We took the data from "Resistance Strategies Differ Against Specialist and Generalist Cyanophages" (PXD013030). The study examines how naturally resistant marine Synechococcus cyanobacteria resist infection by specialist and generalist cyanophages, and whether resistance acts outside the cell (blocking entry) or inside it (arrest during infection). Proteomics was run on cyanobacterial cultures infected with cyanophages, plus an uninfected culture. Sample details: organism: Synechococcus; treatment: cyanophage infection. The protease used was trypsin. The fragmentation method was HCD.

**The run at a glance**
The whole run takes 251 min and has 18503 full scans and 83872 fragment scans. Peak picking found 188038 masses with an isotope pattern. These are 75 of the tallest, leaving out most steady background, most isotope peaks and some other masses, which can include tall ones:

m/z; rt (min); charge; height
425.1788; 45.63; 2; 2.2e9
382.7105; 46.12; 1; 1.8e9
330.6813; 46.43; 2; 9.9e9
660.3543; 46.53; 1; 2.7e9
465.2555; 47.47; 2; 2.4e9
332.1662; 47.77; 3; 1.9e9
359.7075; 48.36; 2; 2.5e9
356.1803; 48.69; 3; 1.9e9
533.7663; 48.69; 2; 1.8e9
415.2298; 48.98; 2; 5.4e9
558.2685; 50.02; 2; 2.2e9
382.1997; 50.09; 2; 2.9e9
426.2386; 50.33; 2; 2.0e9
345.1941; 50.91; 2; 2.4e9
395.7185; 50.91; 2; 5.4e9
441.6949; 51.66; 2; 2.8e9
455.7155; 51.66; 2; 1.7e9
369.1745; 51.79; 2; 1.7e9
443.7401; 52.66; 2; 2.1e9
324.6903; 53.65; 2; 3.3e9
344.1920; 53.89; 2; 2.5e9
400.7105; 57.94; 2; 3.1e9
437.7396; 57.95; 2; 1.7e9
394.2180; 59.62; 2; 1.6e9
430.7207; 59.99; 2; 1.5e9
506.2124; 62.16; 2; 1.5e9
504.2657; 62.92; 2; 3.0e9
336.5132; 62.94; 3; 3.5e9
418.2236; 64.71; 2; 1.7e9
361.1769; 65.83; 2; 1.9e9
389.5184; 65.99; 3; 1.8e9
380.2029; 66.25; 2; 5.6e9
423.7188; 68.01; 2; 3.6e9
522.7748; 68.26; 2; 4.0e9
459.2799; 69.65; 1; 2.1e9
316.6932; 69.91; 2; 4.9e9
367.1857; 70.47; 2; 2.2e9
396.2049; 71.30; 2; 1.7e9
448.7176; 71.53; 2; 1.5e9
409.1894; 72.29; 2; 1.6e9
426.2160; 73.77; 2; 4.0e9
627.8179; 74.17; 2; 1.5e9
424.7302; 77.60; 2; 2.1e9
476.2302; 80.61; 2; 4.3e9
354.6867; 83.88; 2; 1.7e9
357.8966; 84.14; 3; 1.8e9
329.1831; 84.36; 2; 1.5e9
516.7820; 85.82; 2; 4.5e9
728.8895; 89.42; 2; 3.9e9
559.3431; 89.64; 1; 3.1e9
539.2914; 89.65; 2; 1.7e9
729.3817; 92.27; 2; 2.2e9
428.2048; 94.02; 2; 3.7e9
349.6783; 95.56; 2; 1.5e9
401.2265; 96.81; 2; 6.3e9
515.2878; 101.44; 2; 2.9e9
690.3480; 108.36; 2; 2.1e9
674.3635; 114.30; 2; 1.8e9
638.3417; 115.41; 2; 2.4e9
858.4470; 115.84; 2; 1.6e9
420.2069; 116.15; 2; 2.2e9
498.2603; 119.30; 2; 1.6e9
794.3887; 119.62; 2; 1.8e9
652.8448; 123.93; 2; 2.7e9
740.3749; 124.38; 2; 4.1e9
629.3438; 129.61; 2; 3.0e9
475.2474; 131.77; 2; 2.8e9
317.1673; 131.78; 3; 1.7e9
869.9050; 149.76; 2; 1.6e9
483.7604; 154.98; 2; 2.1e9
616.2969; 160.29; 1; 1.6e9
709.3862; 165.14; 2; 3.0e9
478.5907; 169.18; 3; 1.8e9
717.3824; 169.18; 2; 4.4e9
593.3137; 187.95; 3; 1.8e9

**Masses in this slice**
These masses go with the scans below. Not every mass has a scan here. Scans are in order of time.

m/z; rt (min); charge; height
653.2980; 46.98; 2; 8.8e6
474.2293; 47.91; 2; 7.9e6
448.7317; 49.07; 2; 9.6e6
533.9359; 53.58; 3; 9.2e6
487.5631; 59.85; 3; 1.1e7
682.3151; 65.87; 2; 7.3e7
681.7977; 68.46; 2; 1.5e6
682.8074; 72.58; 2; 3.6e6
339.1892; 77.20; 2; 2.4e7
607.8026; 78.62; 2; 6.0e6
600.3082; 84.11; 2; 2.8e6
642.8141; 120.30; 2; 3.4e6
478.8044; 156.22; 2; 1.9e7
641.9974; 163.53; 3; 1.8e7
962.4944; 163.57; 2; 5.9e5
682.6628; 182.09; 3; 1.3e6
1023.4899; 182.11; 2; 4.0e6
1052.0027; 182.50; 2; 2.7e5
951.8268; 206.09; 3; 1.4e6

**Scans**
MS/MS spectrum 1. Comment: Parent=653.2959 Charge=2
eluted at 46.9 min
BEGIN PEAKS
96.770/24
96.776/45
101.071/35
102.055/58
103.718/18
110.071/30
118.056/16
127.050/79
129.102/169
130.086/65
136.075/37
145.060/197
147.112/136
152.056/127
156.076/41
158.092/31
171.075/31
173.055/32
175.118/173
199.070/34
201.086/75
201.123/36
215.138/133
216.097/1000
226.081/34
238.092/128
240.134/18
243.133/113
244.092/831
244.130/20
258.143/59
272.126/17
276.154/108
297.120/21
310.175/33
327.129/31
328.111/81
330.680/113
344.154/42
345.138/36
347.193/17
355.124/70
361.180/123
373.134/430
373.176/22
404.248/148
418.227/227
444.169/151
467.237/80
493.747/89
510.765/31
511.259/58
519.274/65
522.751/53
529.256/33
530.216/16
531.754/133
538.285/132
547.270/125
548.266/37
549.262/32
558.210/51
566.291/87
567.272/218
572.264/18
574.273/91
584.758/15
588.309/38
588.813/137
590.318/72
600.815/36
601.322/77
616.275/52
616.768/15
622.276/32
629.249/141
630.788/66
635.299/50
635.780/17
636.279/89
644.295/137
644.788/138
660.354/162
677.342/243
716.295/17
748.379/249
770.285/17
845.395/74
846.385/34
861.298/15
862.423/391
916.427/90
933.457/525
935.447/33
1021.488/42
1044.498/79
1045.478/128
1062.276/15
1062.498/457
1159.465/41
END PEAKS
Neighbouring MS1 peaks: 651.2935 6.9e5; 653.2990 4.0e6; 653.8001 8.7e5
Best candidate: (cam)-DAEANASADKEK [80%] or D(cam)AEANASADKEK [10%]
Identified fragments for the leading candidate: 216.097 = a2 | 244.092 = b2 | 933.457 = y9 | 1062.498 = y10 | 373.134 = b3 | 862.423 = y8 | 748.379 = y7 | 677.342 = y6 | 567.272 = y11++ | 145.060 = a1 | 129.102 = y1-H2O | 444.169 = b4 | 404.248 = y3 | 629.249 = b6 | 644.788 = precursor-NH3++ | 644.295 = precursor-H2O++ | 147.112 = y1 | 531.754 = y10++ | 1045.478 = y10-NH3 | 276.154 = y2 | 916.427 = y9-NH3 | 467.237 = y9++ | 1044.498 = y10-H2O | 201.086 = internal AE | 845.395 = y8-NH3 | 355.124 = b3-H2O | 130.086 = y1-NH3 | 519.274 = y4 | 258.143 = y2-H2O | 102.055 = E immonium | 522.751 = y10-H2O++ | 558.210 = b5 | 344.154 = internal ANAS | 345.138 = a3 | 226.081 = b2-H2O | 173.055 = b1 | 244.130 = internal DK | 770.285 = b8-NH3 | 530.216 = a5

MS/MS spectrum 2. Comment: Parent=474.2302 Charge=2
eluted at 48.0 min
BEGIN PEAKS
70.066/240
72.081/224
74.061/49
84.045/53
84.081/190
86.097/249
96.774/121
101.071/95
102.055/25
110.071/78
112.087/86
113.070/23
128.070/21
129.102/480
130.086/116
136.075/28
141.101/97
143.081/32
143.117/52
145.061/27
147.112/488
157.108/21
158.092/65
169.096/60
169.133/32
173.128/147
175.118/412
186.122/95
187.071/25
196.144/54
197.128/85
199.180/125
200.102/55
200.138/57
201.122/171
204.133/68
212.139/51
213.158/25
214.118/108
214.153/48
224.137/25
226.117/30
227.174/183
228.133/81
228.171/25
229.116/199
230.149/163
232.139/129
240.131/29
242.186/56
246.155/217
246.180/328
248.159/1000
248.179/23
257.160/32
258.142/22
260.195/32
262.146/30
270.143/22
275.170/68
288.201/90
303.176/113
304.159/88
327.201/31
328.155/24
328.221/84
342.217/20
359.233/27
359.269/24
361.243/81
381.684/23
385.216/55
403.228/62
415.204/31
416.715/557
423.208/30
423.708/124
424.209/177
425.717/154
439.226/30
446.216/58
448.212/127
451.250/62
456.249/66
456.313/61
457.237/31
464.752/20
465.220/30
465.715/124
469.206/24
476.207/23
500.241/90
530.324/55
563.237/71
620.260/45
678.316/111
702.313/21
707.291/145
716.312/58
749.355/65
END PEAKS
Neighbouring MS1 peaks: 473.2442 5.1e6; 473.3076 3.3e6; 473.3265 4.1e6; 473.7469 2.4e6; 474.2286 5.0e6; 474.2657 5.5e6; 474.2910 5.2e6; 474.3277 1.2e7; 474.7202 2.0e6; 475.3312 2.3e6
Best candidate: DLRDSEGR [98%]
Identified fragments: 416.715 = y7++ | 175.118 = y1 | 86.097 = L/I immonium | 229.116 = b2 | 201.122 = a2 | 232.139 = y2 | 448.212 = y4 | 465.715 = precursor-NH3++ | 500.241 = b4 | 112.087 = R-NH3 immonium | 563.237 = y5 | 158.092 = y1-NH3 | 716.312 = b6 | 385.216 = b3 | 84.045 = E-H2O immonium | 465.220 = precursor-H2O++ | 102.055 = E immonium | 157.108 = y1-H2O | 702.313 = y6-NH3

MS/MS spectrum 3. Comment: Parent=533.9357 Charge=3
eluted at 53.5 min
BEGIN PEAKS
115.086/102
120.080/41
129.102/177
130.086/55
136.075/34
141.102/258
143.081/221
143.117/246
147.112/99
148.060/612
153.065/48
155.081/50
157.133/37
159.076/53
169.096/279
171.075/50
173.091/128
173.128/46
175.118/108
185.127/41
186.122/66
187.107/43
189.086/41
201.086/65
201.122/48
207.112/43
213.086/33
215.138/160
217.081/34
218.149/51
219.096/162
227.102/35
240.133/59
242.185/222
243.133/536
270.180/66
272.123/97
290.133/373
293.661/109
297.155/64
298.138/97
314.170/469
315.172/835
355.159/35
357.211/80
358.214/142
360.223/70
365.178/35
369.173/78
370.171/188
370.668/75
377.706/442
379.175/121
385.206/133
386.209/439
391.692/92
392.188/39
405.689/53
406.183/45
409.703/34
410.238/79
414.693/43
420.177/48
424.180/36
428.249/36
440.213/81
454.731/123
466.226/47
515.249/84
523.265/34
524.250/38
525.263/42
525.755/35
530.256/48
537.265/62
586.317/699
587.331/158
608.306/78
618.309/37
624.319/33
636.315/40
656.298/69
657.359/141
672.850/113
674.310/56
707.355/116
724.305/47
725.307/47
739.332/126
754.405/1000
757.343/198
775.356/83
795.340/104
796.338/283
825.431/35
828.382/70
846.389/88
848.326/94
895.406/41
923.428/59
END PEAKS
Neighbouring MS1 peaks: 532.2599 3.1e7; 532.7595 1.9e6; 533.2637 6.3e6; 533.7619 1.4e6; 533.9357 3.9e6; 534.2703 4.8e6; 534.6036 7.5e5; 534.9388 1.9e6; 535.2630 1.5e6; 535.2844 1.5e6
Best candidate: ADK(cam)SAGSTAPAPEAAAK [50%] or (cam)-ADKSAGSTAPAPEAAAK [10%] or AD(cam)KSAGSTAPAPEAAAK [5%] or none of these [35%]
Identified fragments for the leading candidate: 754.405 = y8 | 586.317 = y6 | 377.706 = y8++ | 757.343 = b8-H2O | 129.102 = y1-H2O | 657.359 = y7 | 379.175 = b8-H2O++ | 293.661 = y6++ | 147.112 = y1 | 272.123 = internal EAA | 298.138 = internal APE | 846.389 = b9 | 775.356 = b8 | 440.213 = internal PEAAA | 369.173 = internal APEA | 828.382 = b9-H2O | 360.223 = y4 | 656.298 = b7-H2O | 537.265 = internal PAPEAA | 240.133 = internal APA | 674.310 = b7 | 130.086 = y1-NH3 | 159.076 = a2 | 218.149 = y2 | 201.122 = y2-NH3 | 530.256 = b5 | 466.226 = internal PAPEA | 414.693 = b9-H2O++ | 355.159 = b3-NH3

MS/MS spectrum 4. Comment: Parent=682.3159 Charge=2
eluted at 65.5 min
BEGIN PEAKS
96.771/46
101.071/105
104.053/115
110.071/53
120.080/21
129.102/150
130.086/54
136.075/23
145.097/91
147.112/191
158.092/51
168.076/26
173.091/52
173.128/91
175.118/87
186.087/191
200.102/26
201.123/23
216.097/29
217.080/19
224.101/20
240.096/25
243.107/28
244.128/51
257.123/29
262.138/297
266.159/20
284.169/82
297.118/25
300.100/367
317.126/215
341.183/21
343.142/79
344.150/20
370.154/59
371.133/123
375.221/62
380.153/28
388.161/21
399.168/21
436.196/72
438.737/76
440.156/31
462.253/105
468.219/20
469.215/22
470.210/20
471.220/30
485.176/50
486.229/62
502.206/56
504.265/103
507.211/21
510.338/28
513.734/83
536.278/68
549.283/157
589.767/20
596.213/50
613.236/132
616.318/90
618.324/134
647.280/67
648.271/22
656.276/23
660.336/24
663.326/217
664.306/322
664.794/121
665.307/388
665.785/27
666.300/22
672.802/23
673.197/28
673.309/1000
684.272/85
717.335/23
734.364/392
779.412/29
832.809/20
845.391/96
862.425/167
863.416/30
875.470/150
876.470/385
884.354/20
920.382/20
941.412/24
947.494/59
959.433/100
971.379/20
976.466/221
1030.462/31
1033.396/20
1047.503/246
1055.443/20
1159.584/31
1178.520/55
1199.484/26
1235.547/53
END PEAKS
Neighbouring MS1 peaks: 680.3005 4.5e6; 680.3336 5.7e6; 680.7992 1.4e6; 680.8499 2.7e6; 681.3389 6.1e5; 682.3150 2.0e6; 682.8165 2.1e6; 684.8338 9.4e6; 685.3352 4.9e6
Best candidate: QGMANQANSSIDK [99%]
Identified fragments: 673.309 = precursor-H2O++ | 734.364 = y7 | 300.100 = b3-NH3 | 262.138 = y2 | 1047.503 = y10 | 976.466 = y9 | 663.326 = y6 | 317.126 = b3 | 147.112 = y1 | 186.087 = b2 | 862.425 = y8 | 549.283 = y5 | 129.102 = y1-H2O | 613.236 = b6-NH3 | 371.133 = b4-NH3 | 104.053 = M immonium | 462.253 = y4 | 101.071 = a1 | 959.433 = y9-NH3 | 845.391 = y8-NH3 | 173.128 = internal SI-CO | 684.272 = b7-NH3 | 375.221 = y3 | 370.154 = b4-H2O | 502.206 = b5 | 130.086 = y1-NH3 | 158.092 = a2 | 244.128 = y2-H2O | 485.176 = b5-NH3 | 1030.462 = y10-NH3 | 243.107 = internal NQ | 168.076 = b2-H2O | 200.102 = internal QA | 201.123 = internal SI | 717.335 = y7-NH3 | 388.161 = b4 | 884.354 = b9-H2O | 589.767 = y11++

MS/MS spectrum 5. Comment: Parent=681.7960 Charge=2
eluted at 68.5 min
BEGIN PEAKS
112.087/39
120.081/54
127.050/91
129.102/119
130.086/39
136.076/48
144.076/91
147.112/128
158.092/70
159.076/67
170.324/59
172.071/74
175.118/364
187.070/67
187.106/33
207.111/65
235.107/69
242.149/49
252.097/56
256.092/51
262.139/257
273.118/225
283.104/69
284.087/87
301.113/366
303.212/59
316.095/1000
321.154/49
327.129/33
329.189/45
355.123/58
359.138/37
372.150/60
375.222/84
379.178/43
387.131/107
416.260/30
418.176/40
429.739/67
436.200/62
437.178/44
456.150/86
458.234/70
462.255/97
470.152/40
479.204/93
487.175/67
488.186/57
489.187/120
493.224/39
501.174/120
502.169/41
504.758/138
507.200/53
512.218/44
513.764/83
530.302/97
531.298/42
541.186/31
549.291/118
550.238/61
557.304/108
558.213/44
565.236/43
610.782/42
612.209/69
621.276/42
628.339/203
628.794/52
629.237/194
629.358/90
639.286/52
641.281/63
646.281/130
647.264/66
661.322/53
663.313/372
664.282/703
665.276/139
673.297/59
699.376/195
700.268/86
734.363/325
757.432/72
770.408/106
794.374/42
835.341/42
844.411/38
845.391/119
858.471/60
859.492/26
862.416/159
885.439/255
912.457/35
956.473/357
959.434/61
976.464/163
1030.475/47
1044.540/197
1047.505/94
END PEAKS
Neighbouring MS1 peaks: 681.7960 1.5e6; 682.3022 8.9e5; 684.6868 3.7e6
Compared with scan 4, the neutral mass is about 1.04 Da lighter. The peaks in common include scan 4's y2, y3, y4, y5, y7, y8, y9 and y10. Shifted by that mass: that scan's b3 to 316.095, b4 to 387.131, b5 to 501.174.
Best candidate: (pyro)-QGM(ox)ANQANSSIDK [90%]
Identified fragments: 316.095 = b3 | 734.363 = y7 | 262.139 = y2 | 273.118 = internal ANS | 629.237 = b6 | 976.464 = y9 | 862.416 = y8 | 147.112 = y1 | 501.174 = b5 | 129.102 = y1-H2O | 845.391 = y8-NH3 | 549.291 = y5 | 387.131 = b4 | 462.255 = y4 | 1047.505 = y10 | 700.268 = b7 | 375.222 = y3 | 612.209 = b6-NH3 | 959.434 = y9-NH3 | 252.097 = b3-CH4SO | 1030.475 = y10-NH3 | 437.178 = b5-CH4SO | 565.236 = b6-CH4SO | 130.086 = y1-NH3 | 844.411 = y8-H2O | 359.138 = a4

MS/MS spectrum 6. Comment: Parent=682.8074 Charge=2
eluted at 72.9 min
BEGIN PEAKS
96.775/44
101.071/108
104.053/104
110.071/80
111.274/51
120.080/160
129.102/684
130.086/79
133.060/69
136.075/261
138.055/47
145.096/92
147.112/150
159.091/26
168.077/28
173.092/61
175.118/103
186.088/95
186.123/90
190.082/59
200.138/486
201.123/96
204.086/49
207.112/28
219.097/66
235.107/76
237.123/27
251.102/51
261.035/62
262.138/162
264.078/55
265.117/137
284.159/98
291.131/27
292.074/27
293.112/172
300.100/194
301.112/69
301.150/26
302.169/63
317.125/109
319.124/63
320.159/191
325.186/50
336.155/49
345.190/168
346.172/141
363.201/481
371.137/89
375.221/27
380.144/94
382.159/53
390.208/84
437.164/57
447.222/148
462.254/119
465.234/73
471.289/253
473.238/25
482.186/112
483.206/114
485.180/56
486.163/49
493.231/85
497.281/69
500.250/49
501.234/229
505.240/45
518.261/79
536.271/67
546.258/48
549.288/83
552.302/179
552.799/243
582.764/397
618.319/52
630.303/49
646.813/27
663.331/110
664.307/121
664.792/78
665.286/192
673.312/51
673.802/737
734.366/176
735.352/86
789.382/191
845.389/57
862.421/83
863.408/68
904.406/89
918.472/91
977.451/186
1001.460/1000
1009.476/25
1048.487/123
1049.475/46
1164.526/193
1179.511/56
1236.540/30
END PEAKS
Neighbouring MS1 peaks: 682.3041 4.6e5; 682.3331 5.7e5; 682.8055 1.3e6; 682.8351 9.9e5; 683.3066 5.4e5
Compared with scan 4, this peptide measures about 0.98 Da heavier. Shared peaks include that scan's y1, y2, y3, y4, y5, y6, y7 and y8. Shifted by that mass: that scan's y9 to 977.451, y10 to 1048.487.
Best candidate: QGMAN(deam)QANSSIDK [95%]
Identified fragments: 673.802 = precursor-H2O++ | 129.102 = y1-H2O | 300.100 = b3-NH3 | 977.451 = y9 | 734.366 = y7 | 262.138 = y2 | 147.112 = y1 | 1048.487 = y10 | 462.254 = y4 | 663.331 = y6 | 317.125 = b3 | 101.071 = a1 | 104.053 = M immonium | 186.088 = b2 | 371.137 = b4-NH3 | 862.421 = y8 | 549.288 = y5 | 130.086 = y1-NH3 | 845.389 = y8-NH3 | 485.180 = b5-H2O | 1179.511 = y11 | 486.163 = b5-NH3 | 1236.540 = y12 | 168.077 = b2-H2O | 375.221 = y3

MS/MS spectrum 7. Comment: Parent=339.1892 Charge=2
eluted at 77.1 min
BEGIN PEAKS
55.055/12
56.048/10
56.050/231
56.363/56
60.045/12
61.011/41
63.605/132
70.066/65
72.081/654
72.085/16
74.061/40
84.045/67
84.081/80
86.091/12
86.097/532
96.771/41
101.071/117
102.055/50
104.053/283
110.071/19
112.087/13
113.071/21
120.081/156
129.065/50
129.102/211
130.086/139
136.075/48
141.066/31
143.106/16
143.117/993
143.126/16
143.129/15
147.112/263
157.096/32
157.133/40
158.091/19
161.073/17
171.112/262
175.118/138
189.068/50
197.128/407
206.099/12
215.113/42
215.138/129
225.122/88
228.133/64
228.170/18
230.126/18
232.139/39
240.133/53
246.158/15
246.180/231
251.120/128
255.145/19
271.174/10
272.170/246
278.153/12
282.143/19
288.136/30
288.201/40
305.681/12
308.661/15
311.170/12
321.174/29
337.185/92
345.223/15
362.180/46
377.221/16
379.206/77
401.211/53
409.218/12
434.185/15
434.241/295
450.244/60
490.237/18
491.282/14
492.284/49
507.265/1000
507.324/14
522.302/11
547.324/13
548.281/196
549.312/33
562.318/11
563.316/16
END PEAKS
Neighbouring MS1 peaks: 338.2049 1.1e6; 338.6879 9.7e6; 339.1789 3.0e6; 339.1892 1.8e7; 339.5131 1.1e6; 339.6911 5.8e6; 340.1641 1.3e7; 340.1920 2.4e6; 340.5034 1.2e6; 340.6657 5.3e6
Best candidate: AVGAFGR [99%]
Identified fragments: 507.265 = y5 | 143.117 = a2 | 72.081 = V immonium | 171.112 = b2 | 129.102 = internal VG-CO | 120.081 = F immonium | 175.118 = y1 | 101.071 = internal GA-CO | 379.206 = y3 | 228.133 = b3 | 450.244 = y4 | 129.065 = internal GA | 362.180 = y3-NH3 | 215.113 = y2-NH3 | 232.139 = y2 | 157.096 = internal VG | 158.091 = y1-NH3 | 490.237 = y5-NH3 | 112.087 = R-NH3 immonium

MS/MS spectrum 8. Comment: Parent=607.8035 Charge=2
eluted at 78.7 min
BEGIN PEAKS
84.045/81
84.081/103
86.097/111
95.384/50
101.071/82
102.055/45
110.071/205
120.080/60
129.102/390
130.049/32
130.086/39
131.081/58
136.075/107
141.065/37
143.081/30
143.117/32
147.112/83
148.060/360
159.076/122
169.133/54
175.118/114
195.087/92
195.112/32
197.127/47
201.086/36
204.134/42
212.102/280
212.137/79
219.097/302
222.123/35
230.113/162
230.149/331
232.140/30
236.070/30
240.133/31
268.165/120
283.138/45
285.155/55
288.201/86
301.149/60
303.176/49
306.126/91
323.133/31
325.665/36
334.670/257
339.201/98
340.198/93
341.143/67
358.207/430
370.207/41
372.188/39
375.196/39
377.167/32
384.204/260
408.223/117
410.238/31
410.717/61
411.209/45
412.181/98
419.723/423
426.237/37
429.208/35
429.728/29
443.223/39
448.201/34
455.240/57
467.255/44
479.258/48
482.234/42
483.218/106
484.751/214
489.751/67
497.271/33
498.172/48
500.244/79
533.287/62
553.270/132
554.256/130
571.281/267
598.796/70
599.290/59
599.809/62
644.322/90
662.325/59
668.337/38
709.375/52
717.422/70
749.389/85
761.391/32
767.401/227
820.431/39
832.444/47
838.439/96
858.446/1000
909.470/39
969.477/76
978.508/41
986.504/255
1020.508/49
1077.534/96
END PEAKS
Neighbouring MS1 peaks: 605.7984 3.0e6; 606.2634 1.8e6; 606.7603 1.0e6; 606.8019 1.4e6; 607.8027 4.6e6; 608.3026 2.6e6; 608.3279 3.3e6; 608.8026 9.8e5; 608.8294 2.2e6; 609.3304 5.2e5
Best candidate: QTQAAAPVAASAE [98%]
Identified fragments: 148.060 = y1 | 219.097 = y2 | 212.102 = b2-H2O | 571.281 = b6 | 767.401 = b8 | 230.113 = b2 | 553.270 = b6-H2O | 554.256 = b6-NH3 | 268.165 = internal APV | 483.218 = b5-NH3 | 339.201 = internal AAPV | 412.181 = b4-NH3 | 838.439 = b9 | 306.126 = y3 | 644.322 = y7 | 749.389 = b8-H2O | 101.071 = a1 | 84.045 = E-H2O immonium | 500.244 = b5 | 598.796 = precursor-H2O++ | 341.143 = b3-NH3 | 301.149 = internal TQA | 599.290 = precursor-NH3++ | 283.138 = internal TQA-H2O | 102.055 = E immonium | 482.234 = b5-H2O | 820.431 = b9-H2O | 909.470 = b10 | 372.188 = internal TQAA | 668.337 = b7 | 201.086 = y2-H2O | 429.208 = b4 | 448.201 = y5 | 497.271 = internal PVAASA | 377.167 = y4 | 130.049 = y1-H2O | 240.133 = internal AAP

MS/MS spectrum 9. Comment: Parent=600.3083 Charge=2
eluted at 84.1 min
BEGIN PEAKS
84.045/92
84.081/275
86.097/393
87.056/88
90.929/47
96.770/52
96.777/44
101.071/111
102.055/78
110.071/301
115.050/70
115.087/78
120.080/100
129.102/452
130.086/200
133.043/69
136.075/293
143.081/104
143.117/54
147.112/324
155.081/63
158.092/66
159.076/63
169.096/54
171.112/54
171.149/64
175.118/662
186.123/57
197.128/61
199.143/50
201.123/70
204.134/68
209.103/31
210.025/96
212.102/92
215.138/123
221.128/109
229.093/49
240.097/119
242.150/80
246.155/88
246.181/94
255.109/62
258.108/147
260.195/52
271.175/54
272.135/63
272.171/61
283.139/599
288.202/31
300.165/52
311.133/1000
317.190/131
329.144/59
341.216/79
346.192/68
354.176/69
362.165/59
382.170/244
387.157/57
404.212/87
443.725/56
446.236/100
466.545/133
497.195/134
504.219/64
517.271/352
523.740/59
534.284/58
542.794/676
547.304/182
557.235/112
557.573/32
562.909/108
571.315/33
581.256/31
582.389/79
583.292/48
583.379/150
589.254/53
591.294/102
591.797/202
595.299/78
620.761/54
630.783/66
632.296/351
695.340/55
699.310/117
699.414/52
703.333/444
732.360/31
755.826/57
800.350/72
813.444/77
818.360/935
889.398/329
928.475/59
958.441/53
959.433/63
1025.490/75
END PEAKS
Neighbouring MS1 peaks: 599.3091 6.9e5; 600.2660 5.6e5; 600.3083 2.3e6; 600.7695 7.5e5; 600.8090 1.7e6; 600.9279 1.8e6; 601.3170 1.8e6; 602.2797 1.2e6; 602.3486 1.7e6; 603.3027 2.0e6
Best candidate: DRDNPNSLIR [98%]
Identified fragments: 542.794 = y9++ | 175.118 = y1 | 86.097 = L/I immonium | 591.797 = precursor-NH3++ | 591.294 = precursor-H2O++ | 87.056 = N immonium | 813.444 = y7 | 1025.490 = b9 | 158.092 = y1-NH3 | 272.135 = b2 | 255.109 = b2-NH3 | 928.475 = y8 | 534.284 = y9-NH3++ | 387.157 = b3 | 271.175 = y2-NH3 | 699.414 = y6 | 288.202 = y2

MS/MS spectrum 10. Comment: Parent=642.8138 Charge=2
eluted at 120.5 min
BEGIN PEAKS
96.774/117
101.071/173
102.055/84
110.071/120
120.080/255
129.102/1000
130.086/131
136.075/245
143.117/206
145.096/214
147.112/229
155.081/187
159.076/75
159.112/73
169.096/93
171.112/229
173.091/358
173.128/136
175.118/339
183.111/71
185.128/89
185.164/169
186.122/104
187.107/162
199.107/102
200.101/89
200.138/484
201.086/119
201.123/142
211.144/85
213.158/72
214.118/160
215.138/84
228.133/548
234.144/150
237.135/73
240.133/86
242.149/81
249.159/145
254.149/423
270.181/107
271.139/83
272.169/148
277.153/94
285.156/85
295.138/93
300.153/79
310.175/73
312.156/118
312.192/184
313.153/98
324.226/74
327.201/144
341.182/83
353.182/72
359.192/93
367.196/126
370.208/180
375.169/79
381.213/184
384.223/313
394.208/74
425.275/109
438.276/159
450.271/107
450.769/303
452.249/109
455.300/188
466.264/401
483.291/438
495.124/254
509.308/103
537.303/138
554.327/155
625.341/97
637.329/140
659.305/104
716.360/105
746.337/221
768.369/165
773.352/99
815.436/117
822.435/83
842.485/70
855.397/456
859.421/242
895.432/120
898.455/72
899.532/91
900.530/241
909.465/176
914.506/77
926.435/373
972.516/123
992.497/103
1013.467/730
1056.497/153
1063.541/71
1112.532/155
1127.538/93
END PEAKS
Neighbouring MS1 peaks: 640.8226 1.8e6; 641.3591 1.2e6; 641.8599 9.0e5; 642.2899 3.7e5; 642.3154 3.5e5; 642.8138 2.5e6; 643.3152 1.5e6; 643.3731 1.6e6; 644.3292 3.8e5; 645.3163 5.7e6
Best candidate: ATVSASMNAAFSK [99%]
Identified fragments: 129.102 = y1-H2O | 1013.467 = y10 | 855.397 = y8 | 254.149 = b3-H2O | 926.435 = y9 | 173.091 = b2 | 120.080 = F immonium | 147.112 = y1 | 145.096 = a2 | 155.081 = b2-H2O | 381.213 = y3 | 768.369 = y7 | 1112.532 = y11 | 234.144 = y2 | 637.329 = y6 | 130.086 = y1-NH3 | 452.249 = y4 | 359.192 = b4 | 341.182 = b4-H2O

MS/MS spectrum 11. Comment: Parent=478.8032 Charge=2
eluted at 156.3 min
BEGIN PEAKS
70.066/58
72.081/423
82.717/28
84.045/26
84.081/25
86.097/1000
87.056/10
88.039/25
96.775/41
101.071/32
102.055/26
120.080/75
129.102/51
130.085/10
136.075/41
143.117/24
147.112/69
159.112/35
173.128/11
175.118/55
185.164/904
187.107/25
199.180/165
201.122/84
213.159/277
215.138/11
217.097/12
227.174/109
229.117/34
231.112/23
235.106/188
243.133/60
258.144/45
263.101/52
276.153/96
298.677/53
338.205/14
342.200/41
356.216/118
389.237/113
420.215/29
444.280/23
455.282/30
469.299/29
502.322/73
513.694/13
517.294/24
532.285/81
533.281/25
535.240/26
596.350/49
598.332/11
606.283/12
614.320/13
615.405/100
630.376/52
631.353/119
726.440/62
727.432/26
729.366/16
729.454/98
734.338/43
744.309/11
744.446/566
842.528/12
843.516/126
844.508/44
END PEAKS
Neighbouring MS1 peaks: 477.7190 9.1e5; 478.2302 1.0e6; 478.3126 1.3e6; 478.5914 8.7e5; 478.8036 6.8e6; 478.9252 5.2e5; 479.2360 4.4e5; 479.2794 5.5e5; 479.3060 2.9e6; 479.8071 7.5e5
Best candidate: LVELLIEK [99%]
Identified fragments: 86.097 = L/I immonium | 185.164 = a2 | 744.446 = y6 | 72.081 = V immonium | 213.159 = b2 | 199.180 = internal LL-CO | 843.516 = y7 | 356.216 = internal ELL | 389.237 = y3 | 227.174 = internal LL | 615.405 = y5 | 276.153 = y2 | 201.122 = internal VE-CO | 502.322 = y4 | 147.112 = y1 | 726.440 = y6-H2O | 243.133 = internal EL | 129.102 = y1-H2O | 258.144 = y2-H2O | 342.200 = b3 | 229.117 = internal VE | 455.282 = b4 | 469.299 = internal ELLI | 84.045 = E-H2O immonium | 102.055 = E immonium | 84.081 = K-NH3 immonium | 338.205 = internal ELL-H2O | 215.138 = internal EL-CO | 130.085 = y1-NH3

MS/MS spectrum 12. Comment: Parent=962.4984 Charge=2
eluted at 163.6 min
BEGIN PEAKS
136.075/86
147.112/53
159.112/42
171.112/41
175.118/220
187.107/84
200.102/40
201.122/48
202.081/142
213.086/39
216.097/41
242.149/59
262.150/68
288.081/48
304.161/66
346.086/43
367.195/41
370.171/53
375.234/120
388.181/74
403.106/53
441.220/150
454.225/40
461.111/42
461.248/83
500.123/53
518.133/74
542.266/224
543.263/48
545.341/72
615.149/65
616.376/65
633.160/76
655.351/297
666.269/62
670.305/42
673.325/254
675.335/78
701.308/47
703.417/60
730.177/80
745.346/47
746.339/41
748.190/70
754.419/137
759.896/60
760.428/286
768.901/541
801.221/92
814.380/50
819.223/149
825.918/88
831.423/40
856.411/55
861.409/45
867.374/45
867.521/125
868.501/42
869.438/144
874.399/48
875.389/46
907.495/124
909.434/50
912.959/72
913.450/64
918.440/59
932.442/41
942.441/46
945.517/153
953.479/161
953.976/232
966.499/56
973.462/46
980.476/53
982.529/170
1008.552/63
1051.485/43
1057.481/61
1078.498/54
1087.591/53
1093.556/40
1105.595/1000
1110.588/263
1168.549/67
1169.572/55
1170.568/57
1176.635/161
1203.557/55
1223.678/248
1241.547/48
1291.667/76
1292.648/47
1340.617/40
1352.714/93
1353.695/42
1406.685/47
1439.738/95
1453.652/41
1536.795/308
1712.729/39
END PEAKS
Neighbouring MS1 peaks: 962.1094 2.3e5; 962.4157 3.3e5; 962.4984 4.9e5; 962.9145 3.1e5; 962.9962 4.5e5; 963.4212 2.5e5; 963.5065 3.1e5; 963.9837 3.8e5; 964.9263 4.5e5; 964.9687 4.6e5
Best candidate: VSSNPSELQDLVLTHER [90%]
Identified fragments: 768.901 = y13++ | 1536.795 = y13 | 655.351 = y5 | 1110.588 = y9 | 1223.678 = y10 | 953.976 = precursor-NH3++ | 542.266 = y4 | 175.118 = y1 | 982.529 = y8 | 953.479 = precursor-H2O++ | 441.220 = y3 | 869.438 = y15++ | 202.081 = internal SN | 754.419 = y6 | 1439.738 = y12 | 1352.714 = y11 | 825.918 = y14++ | 187.107 = b2 | 388.181 = b4 | 912.959 = y16++ | 304.161 = y2 | 1057.481 = b10 | 759.896 = y13-H2O++ | 242.149 = internal LQ | 1170.568 = b11 | 370.171 = b4-H2O | 701.308 = b7 | 942.441 = b9 | 670.305 = internal PSELQD | 159.112 = a2 | 1093.556 = y9-NH3

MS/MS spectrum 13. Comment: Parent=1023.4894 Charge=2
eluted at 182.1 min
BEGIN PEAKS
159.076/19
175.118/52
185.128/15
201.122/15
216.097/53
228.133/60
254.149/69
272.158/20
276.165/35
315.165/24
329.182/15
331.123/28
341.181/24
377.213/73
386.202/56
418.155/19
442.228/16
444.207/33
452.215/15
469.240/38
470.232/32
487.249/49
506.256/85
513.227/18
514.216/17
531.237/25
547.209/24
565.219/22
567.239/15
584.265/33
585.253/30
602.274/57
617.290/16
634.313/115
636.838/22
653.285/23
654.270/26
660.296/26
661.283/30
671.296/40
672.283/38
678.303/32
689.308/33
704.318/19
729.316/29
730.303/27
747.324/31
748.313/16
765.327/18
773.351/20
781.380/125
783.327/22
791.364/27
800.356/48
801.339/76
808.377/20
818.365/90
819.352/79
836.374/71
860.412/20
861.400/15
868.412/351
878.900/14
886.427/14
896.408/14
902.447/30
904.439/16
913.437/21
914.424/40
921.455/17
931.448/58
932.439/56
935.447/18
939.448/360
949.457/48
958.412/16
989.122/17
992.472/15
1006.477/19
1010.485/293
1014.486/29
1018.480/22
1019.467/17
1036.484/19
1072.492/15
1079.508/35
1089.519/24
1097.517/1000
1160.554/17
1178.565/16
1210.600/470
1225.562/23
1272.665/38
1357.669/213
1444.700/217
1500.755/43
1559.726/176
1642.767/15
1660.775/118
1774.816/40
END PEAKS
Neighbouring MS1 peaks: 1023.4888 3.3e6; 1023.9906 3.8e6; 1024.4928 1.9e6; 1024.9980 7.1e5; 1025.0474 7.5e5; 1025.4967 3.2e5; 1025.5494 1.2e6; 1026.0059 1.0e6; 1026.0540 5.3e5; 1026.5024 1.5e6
Best candidate: ASLNTDSFISAASFQETTR [99%]
Identified fragments: 1097.517 = y10 | 1210.600 = y11 | 939.448 = y8 | 868.412 = y7 | 1010.485 = y9 | 1444.700 = y13 | 1357.669 = y12 | 1559.726 = y14 | 781.380 = y6 | 1660.775 = y15 | 634.313 = y5 | 818.365 = b8-H2O | 506.256 = y4 | 819.352 = b8-NH3 | 377.213 = y3 | 836.374 = b8 | 254.149 = b3-H2O | 228.133 = internal LN | 931.448 = b9-H2O | 602.274 = b6 | 386.202 = b4 | 932.439 = b9-NH3 | 216.097 = internal NT | 175.118 = y1 | 487.249 = b5 | 949.457 = b9 | 671.296 = b7-H2O | 1774.816 = y16 | 469.240 = b5-H2O | 672.283 = b7-NH3 | 276.165 = y2 | 1079.508 = y10-H2O | 584.265 = b6-H2O | 444.207 = internal LNTD | 689.308 = b7 | 585.253 = b6-NH3 | 1014.486 = precursor-H2O++ | 331.123 = internal NTD | 1089.519 = b11-H2O | 315.165 = internal SLN | 1018.480 = b10-H2O | 272.158 = b3 | 808.377 = a8 | 418.155 = internal NTDS | 1036.484 = b10 | 159.076 = b2 | 935.447 = y17-H2O++ | 1019.467 = b10-NH3 | 1160.554 = b12-H2O | 1178.565 = b12 | 617.290 = y5-NH3 | 329.182 = internal LNT | 992.472 = y9-H2O | 1642.767 = y15-H2O | 201.122 = internal SL | 878.900 = y16-H2O++

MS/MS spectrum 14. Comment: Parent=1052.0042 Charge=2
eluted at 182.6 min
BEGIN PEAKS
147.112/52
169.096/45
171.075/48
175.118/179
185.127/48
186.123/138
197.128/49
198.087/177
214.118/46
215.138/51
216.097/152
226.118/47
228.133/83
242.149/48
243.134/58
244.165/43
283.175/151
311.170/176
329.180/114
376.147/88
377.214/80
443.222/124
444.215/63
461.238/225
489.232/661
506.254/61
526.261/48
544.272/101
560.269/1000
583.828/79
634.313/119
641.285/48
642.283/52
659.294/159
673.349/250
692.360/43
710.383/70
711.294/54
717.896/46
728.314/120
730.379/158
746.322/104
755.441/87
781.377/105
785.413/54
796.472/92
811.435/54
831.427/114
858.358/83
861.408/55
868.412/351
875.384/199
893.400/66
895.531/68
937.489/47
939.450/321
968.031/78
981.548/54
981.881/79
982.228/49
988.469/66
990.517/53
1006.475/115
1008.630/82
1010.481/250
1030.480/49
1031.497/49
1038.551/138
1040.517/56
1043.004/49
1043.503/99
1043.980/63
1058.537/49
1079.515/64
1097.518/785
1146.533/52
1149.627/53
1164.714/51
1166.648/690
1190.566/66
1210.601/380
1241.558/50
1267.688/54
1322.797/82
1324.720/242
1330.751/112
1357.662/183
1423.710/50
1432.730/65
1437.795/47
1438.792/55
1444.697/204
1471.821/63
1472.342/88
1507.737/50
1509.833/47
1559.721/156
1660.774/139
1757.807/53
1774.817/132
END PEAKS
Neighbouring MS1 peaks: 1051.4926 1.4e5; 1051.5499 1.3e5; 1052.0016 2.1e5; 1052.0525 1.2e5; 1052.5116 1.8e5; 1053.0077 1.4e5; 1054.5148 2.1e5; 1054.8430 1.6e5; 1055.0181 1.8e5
Relative to scan 13, the neutral mass is about 57.03 Da heavier. Shared peaks include scan 13's y9, y10, y11, y12, y13, y14, y15 and y16. Shifted by that mass: that scan's b3 to 329.180, b4 to 443.222, b5 to 544.272, b6 to 659.294, b7 to 746.322.
Best candidate: (cam)-ASLNTDSFISAASFQETTR [55%] or none of these [45%]
Identified fragments: 1097.518 = y10 | 489.232 = y4-NH3 | 1210.601 = y11 | 868.412 = y7 | 939.450 = y8 | 1010.481 = y9 | 1444.697 = y13 | 875.384 = b8-H2O | 1357.662 = y12 | 175.118 = y1 | 198.087 = b2-H2O | 311.170 = b3-H2O | 659.294 = b6 | 1559.721 = y14 | 216.097 = b2 | 1660.774 = y15 | 1774.817 = y16 | 443.222 = b4 | 728.314 = b7-H2O | 634.313 = y5 | 1006.475 = b9 | 329.180 = b3 | 781.377 = y6 | 746.322 = b7 | 544.272 = b5 | 1043.503 = precursor-H2O++ isotope | 228.133 = internal LN | 377.214 = y3 | 988.469 = b9-H2O | 893.400 = b8 | 1079.515 = y10-H2O | 506.254 = y4 | 1757.807 = y16-NH3 | 1146.533 = b11-H2O | 1043.004 = precursor-H2O++ | 641.285 = b6-H2O | 526.261 = b5-H2O

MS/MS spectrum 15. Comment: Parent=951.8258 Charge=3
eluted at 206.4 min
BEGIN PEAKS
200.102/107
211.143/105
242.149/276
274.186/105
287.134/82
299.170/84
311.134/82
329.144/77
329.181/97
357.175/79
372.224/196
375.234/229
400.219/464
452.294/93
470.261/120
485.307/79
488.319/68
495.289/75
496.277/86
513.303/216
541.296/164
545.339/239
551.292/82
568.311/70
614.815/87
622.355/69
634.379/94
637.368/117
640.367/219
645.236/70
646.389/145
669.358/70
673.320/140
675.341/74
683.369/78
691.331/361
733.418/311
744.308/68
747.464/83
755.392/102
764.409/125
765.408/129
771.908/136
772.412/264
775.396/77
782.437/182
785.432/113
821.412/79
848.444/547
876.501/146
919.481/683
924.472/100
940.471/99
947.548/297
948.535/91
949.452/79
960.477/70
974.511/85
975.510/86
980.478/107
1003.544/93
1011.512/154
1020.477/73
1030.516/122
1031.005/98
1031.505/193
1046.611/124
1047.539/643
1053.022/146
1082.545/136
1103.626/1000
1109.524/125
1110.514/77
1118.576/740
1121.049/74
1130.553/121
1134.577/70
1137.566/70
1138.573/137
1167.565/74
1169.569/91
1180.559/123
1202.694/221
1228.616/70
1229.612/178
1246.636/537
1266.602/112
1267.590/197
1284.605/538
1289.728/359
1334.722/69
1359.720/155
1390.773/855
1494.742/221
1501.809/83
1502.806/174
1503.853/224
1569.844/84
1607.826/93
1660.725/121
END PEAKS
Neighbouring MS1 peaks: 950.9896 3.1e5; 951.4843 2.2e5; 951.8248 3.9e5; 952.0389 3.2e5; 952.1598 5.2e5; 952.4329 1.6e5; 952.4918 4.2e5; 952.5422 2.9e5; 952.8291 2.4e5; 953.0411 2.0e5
Best candidate: GLGELAVDGGAAASDPLLQAQADSTGLTVR [99%]
Identified fragments: 1118.576 = y11 | 919.481 = y9 | 1047.539 = y10 | 848.444 = y8 | 1284.605 = b15 | 1246.636 = y12 | 733.418 = y7 | 242.149 = internal LQ | 545.339 = y5 | 375.234 = y3 | 1494.742 = b17 | 640.367 = b7 | 513.303 = a6 | 1229.612 = y12-NH3 | 541.296 = b6 | 1359.720 = y13 | 1011.512 = b12 | 646.389 = y6 | 1082.545 = b13 | 1030.516 = y10-NH3 | 470.261 = b5 | 785.432 = y15++ | 1266.602 = b15-H2O | 200.102 = internal QA | 211.143 = internal PL | 274.186 = y2 | 755.392 = b8 | 940.471 = b11 | 329.181 = a4 | 1607.826 = b18 | 1169.569 = b14 | 614.815 = y12-H2O++ | 1569.844 = y15 | 357.175 = b4 | 329.144 = internal VDGG | 1228.616 = y12-H2O | 622.355 = b7-H2O | 488.319 = y4

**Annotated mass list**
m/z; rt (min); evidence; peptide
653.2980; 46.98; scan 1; (cam)-DAEANASADKEK (site uncertain)
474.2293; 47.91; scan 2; DLRDSEGR
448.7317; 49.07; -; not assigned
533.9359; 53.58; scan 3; ADK(cam)SAGSTAPAPEAAAK (only a guess)
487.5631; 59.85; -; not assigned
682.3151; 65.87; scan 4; QGMANQANSSIDK
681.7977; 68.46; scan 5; (pyro)-QGM(ox)ANQANSSIDK
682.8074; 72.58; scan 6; QGMAN(deam)QANSSIDK
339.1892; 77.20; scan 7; AVGAFGR
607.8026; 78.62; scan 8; QTQAAAPVAASAE
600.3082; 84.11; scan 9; DRDNPNSLIR
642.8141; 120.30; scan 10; ATVSASMNAAFSK
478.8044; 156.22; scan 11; LVELLIEK
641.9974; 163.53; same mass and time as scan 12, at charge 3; VSSNPSELQDLVLTHER
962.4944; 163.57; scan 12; VSSNPSELQDLVLTHER
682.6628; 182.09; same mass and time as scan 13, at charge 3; ASLNTDSFISAASFQETTR
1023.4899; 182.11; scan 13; ASLNTDSFISAASFQETTR
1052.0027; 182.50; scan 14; (cam)-ASLNTDSFISAASFQETTR (uncertain)
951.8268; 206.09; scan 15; GLGELAVDGGAAASDPLLQAQADSTGLTVR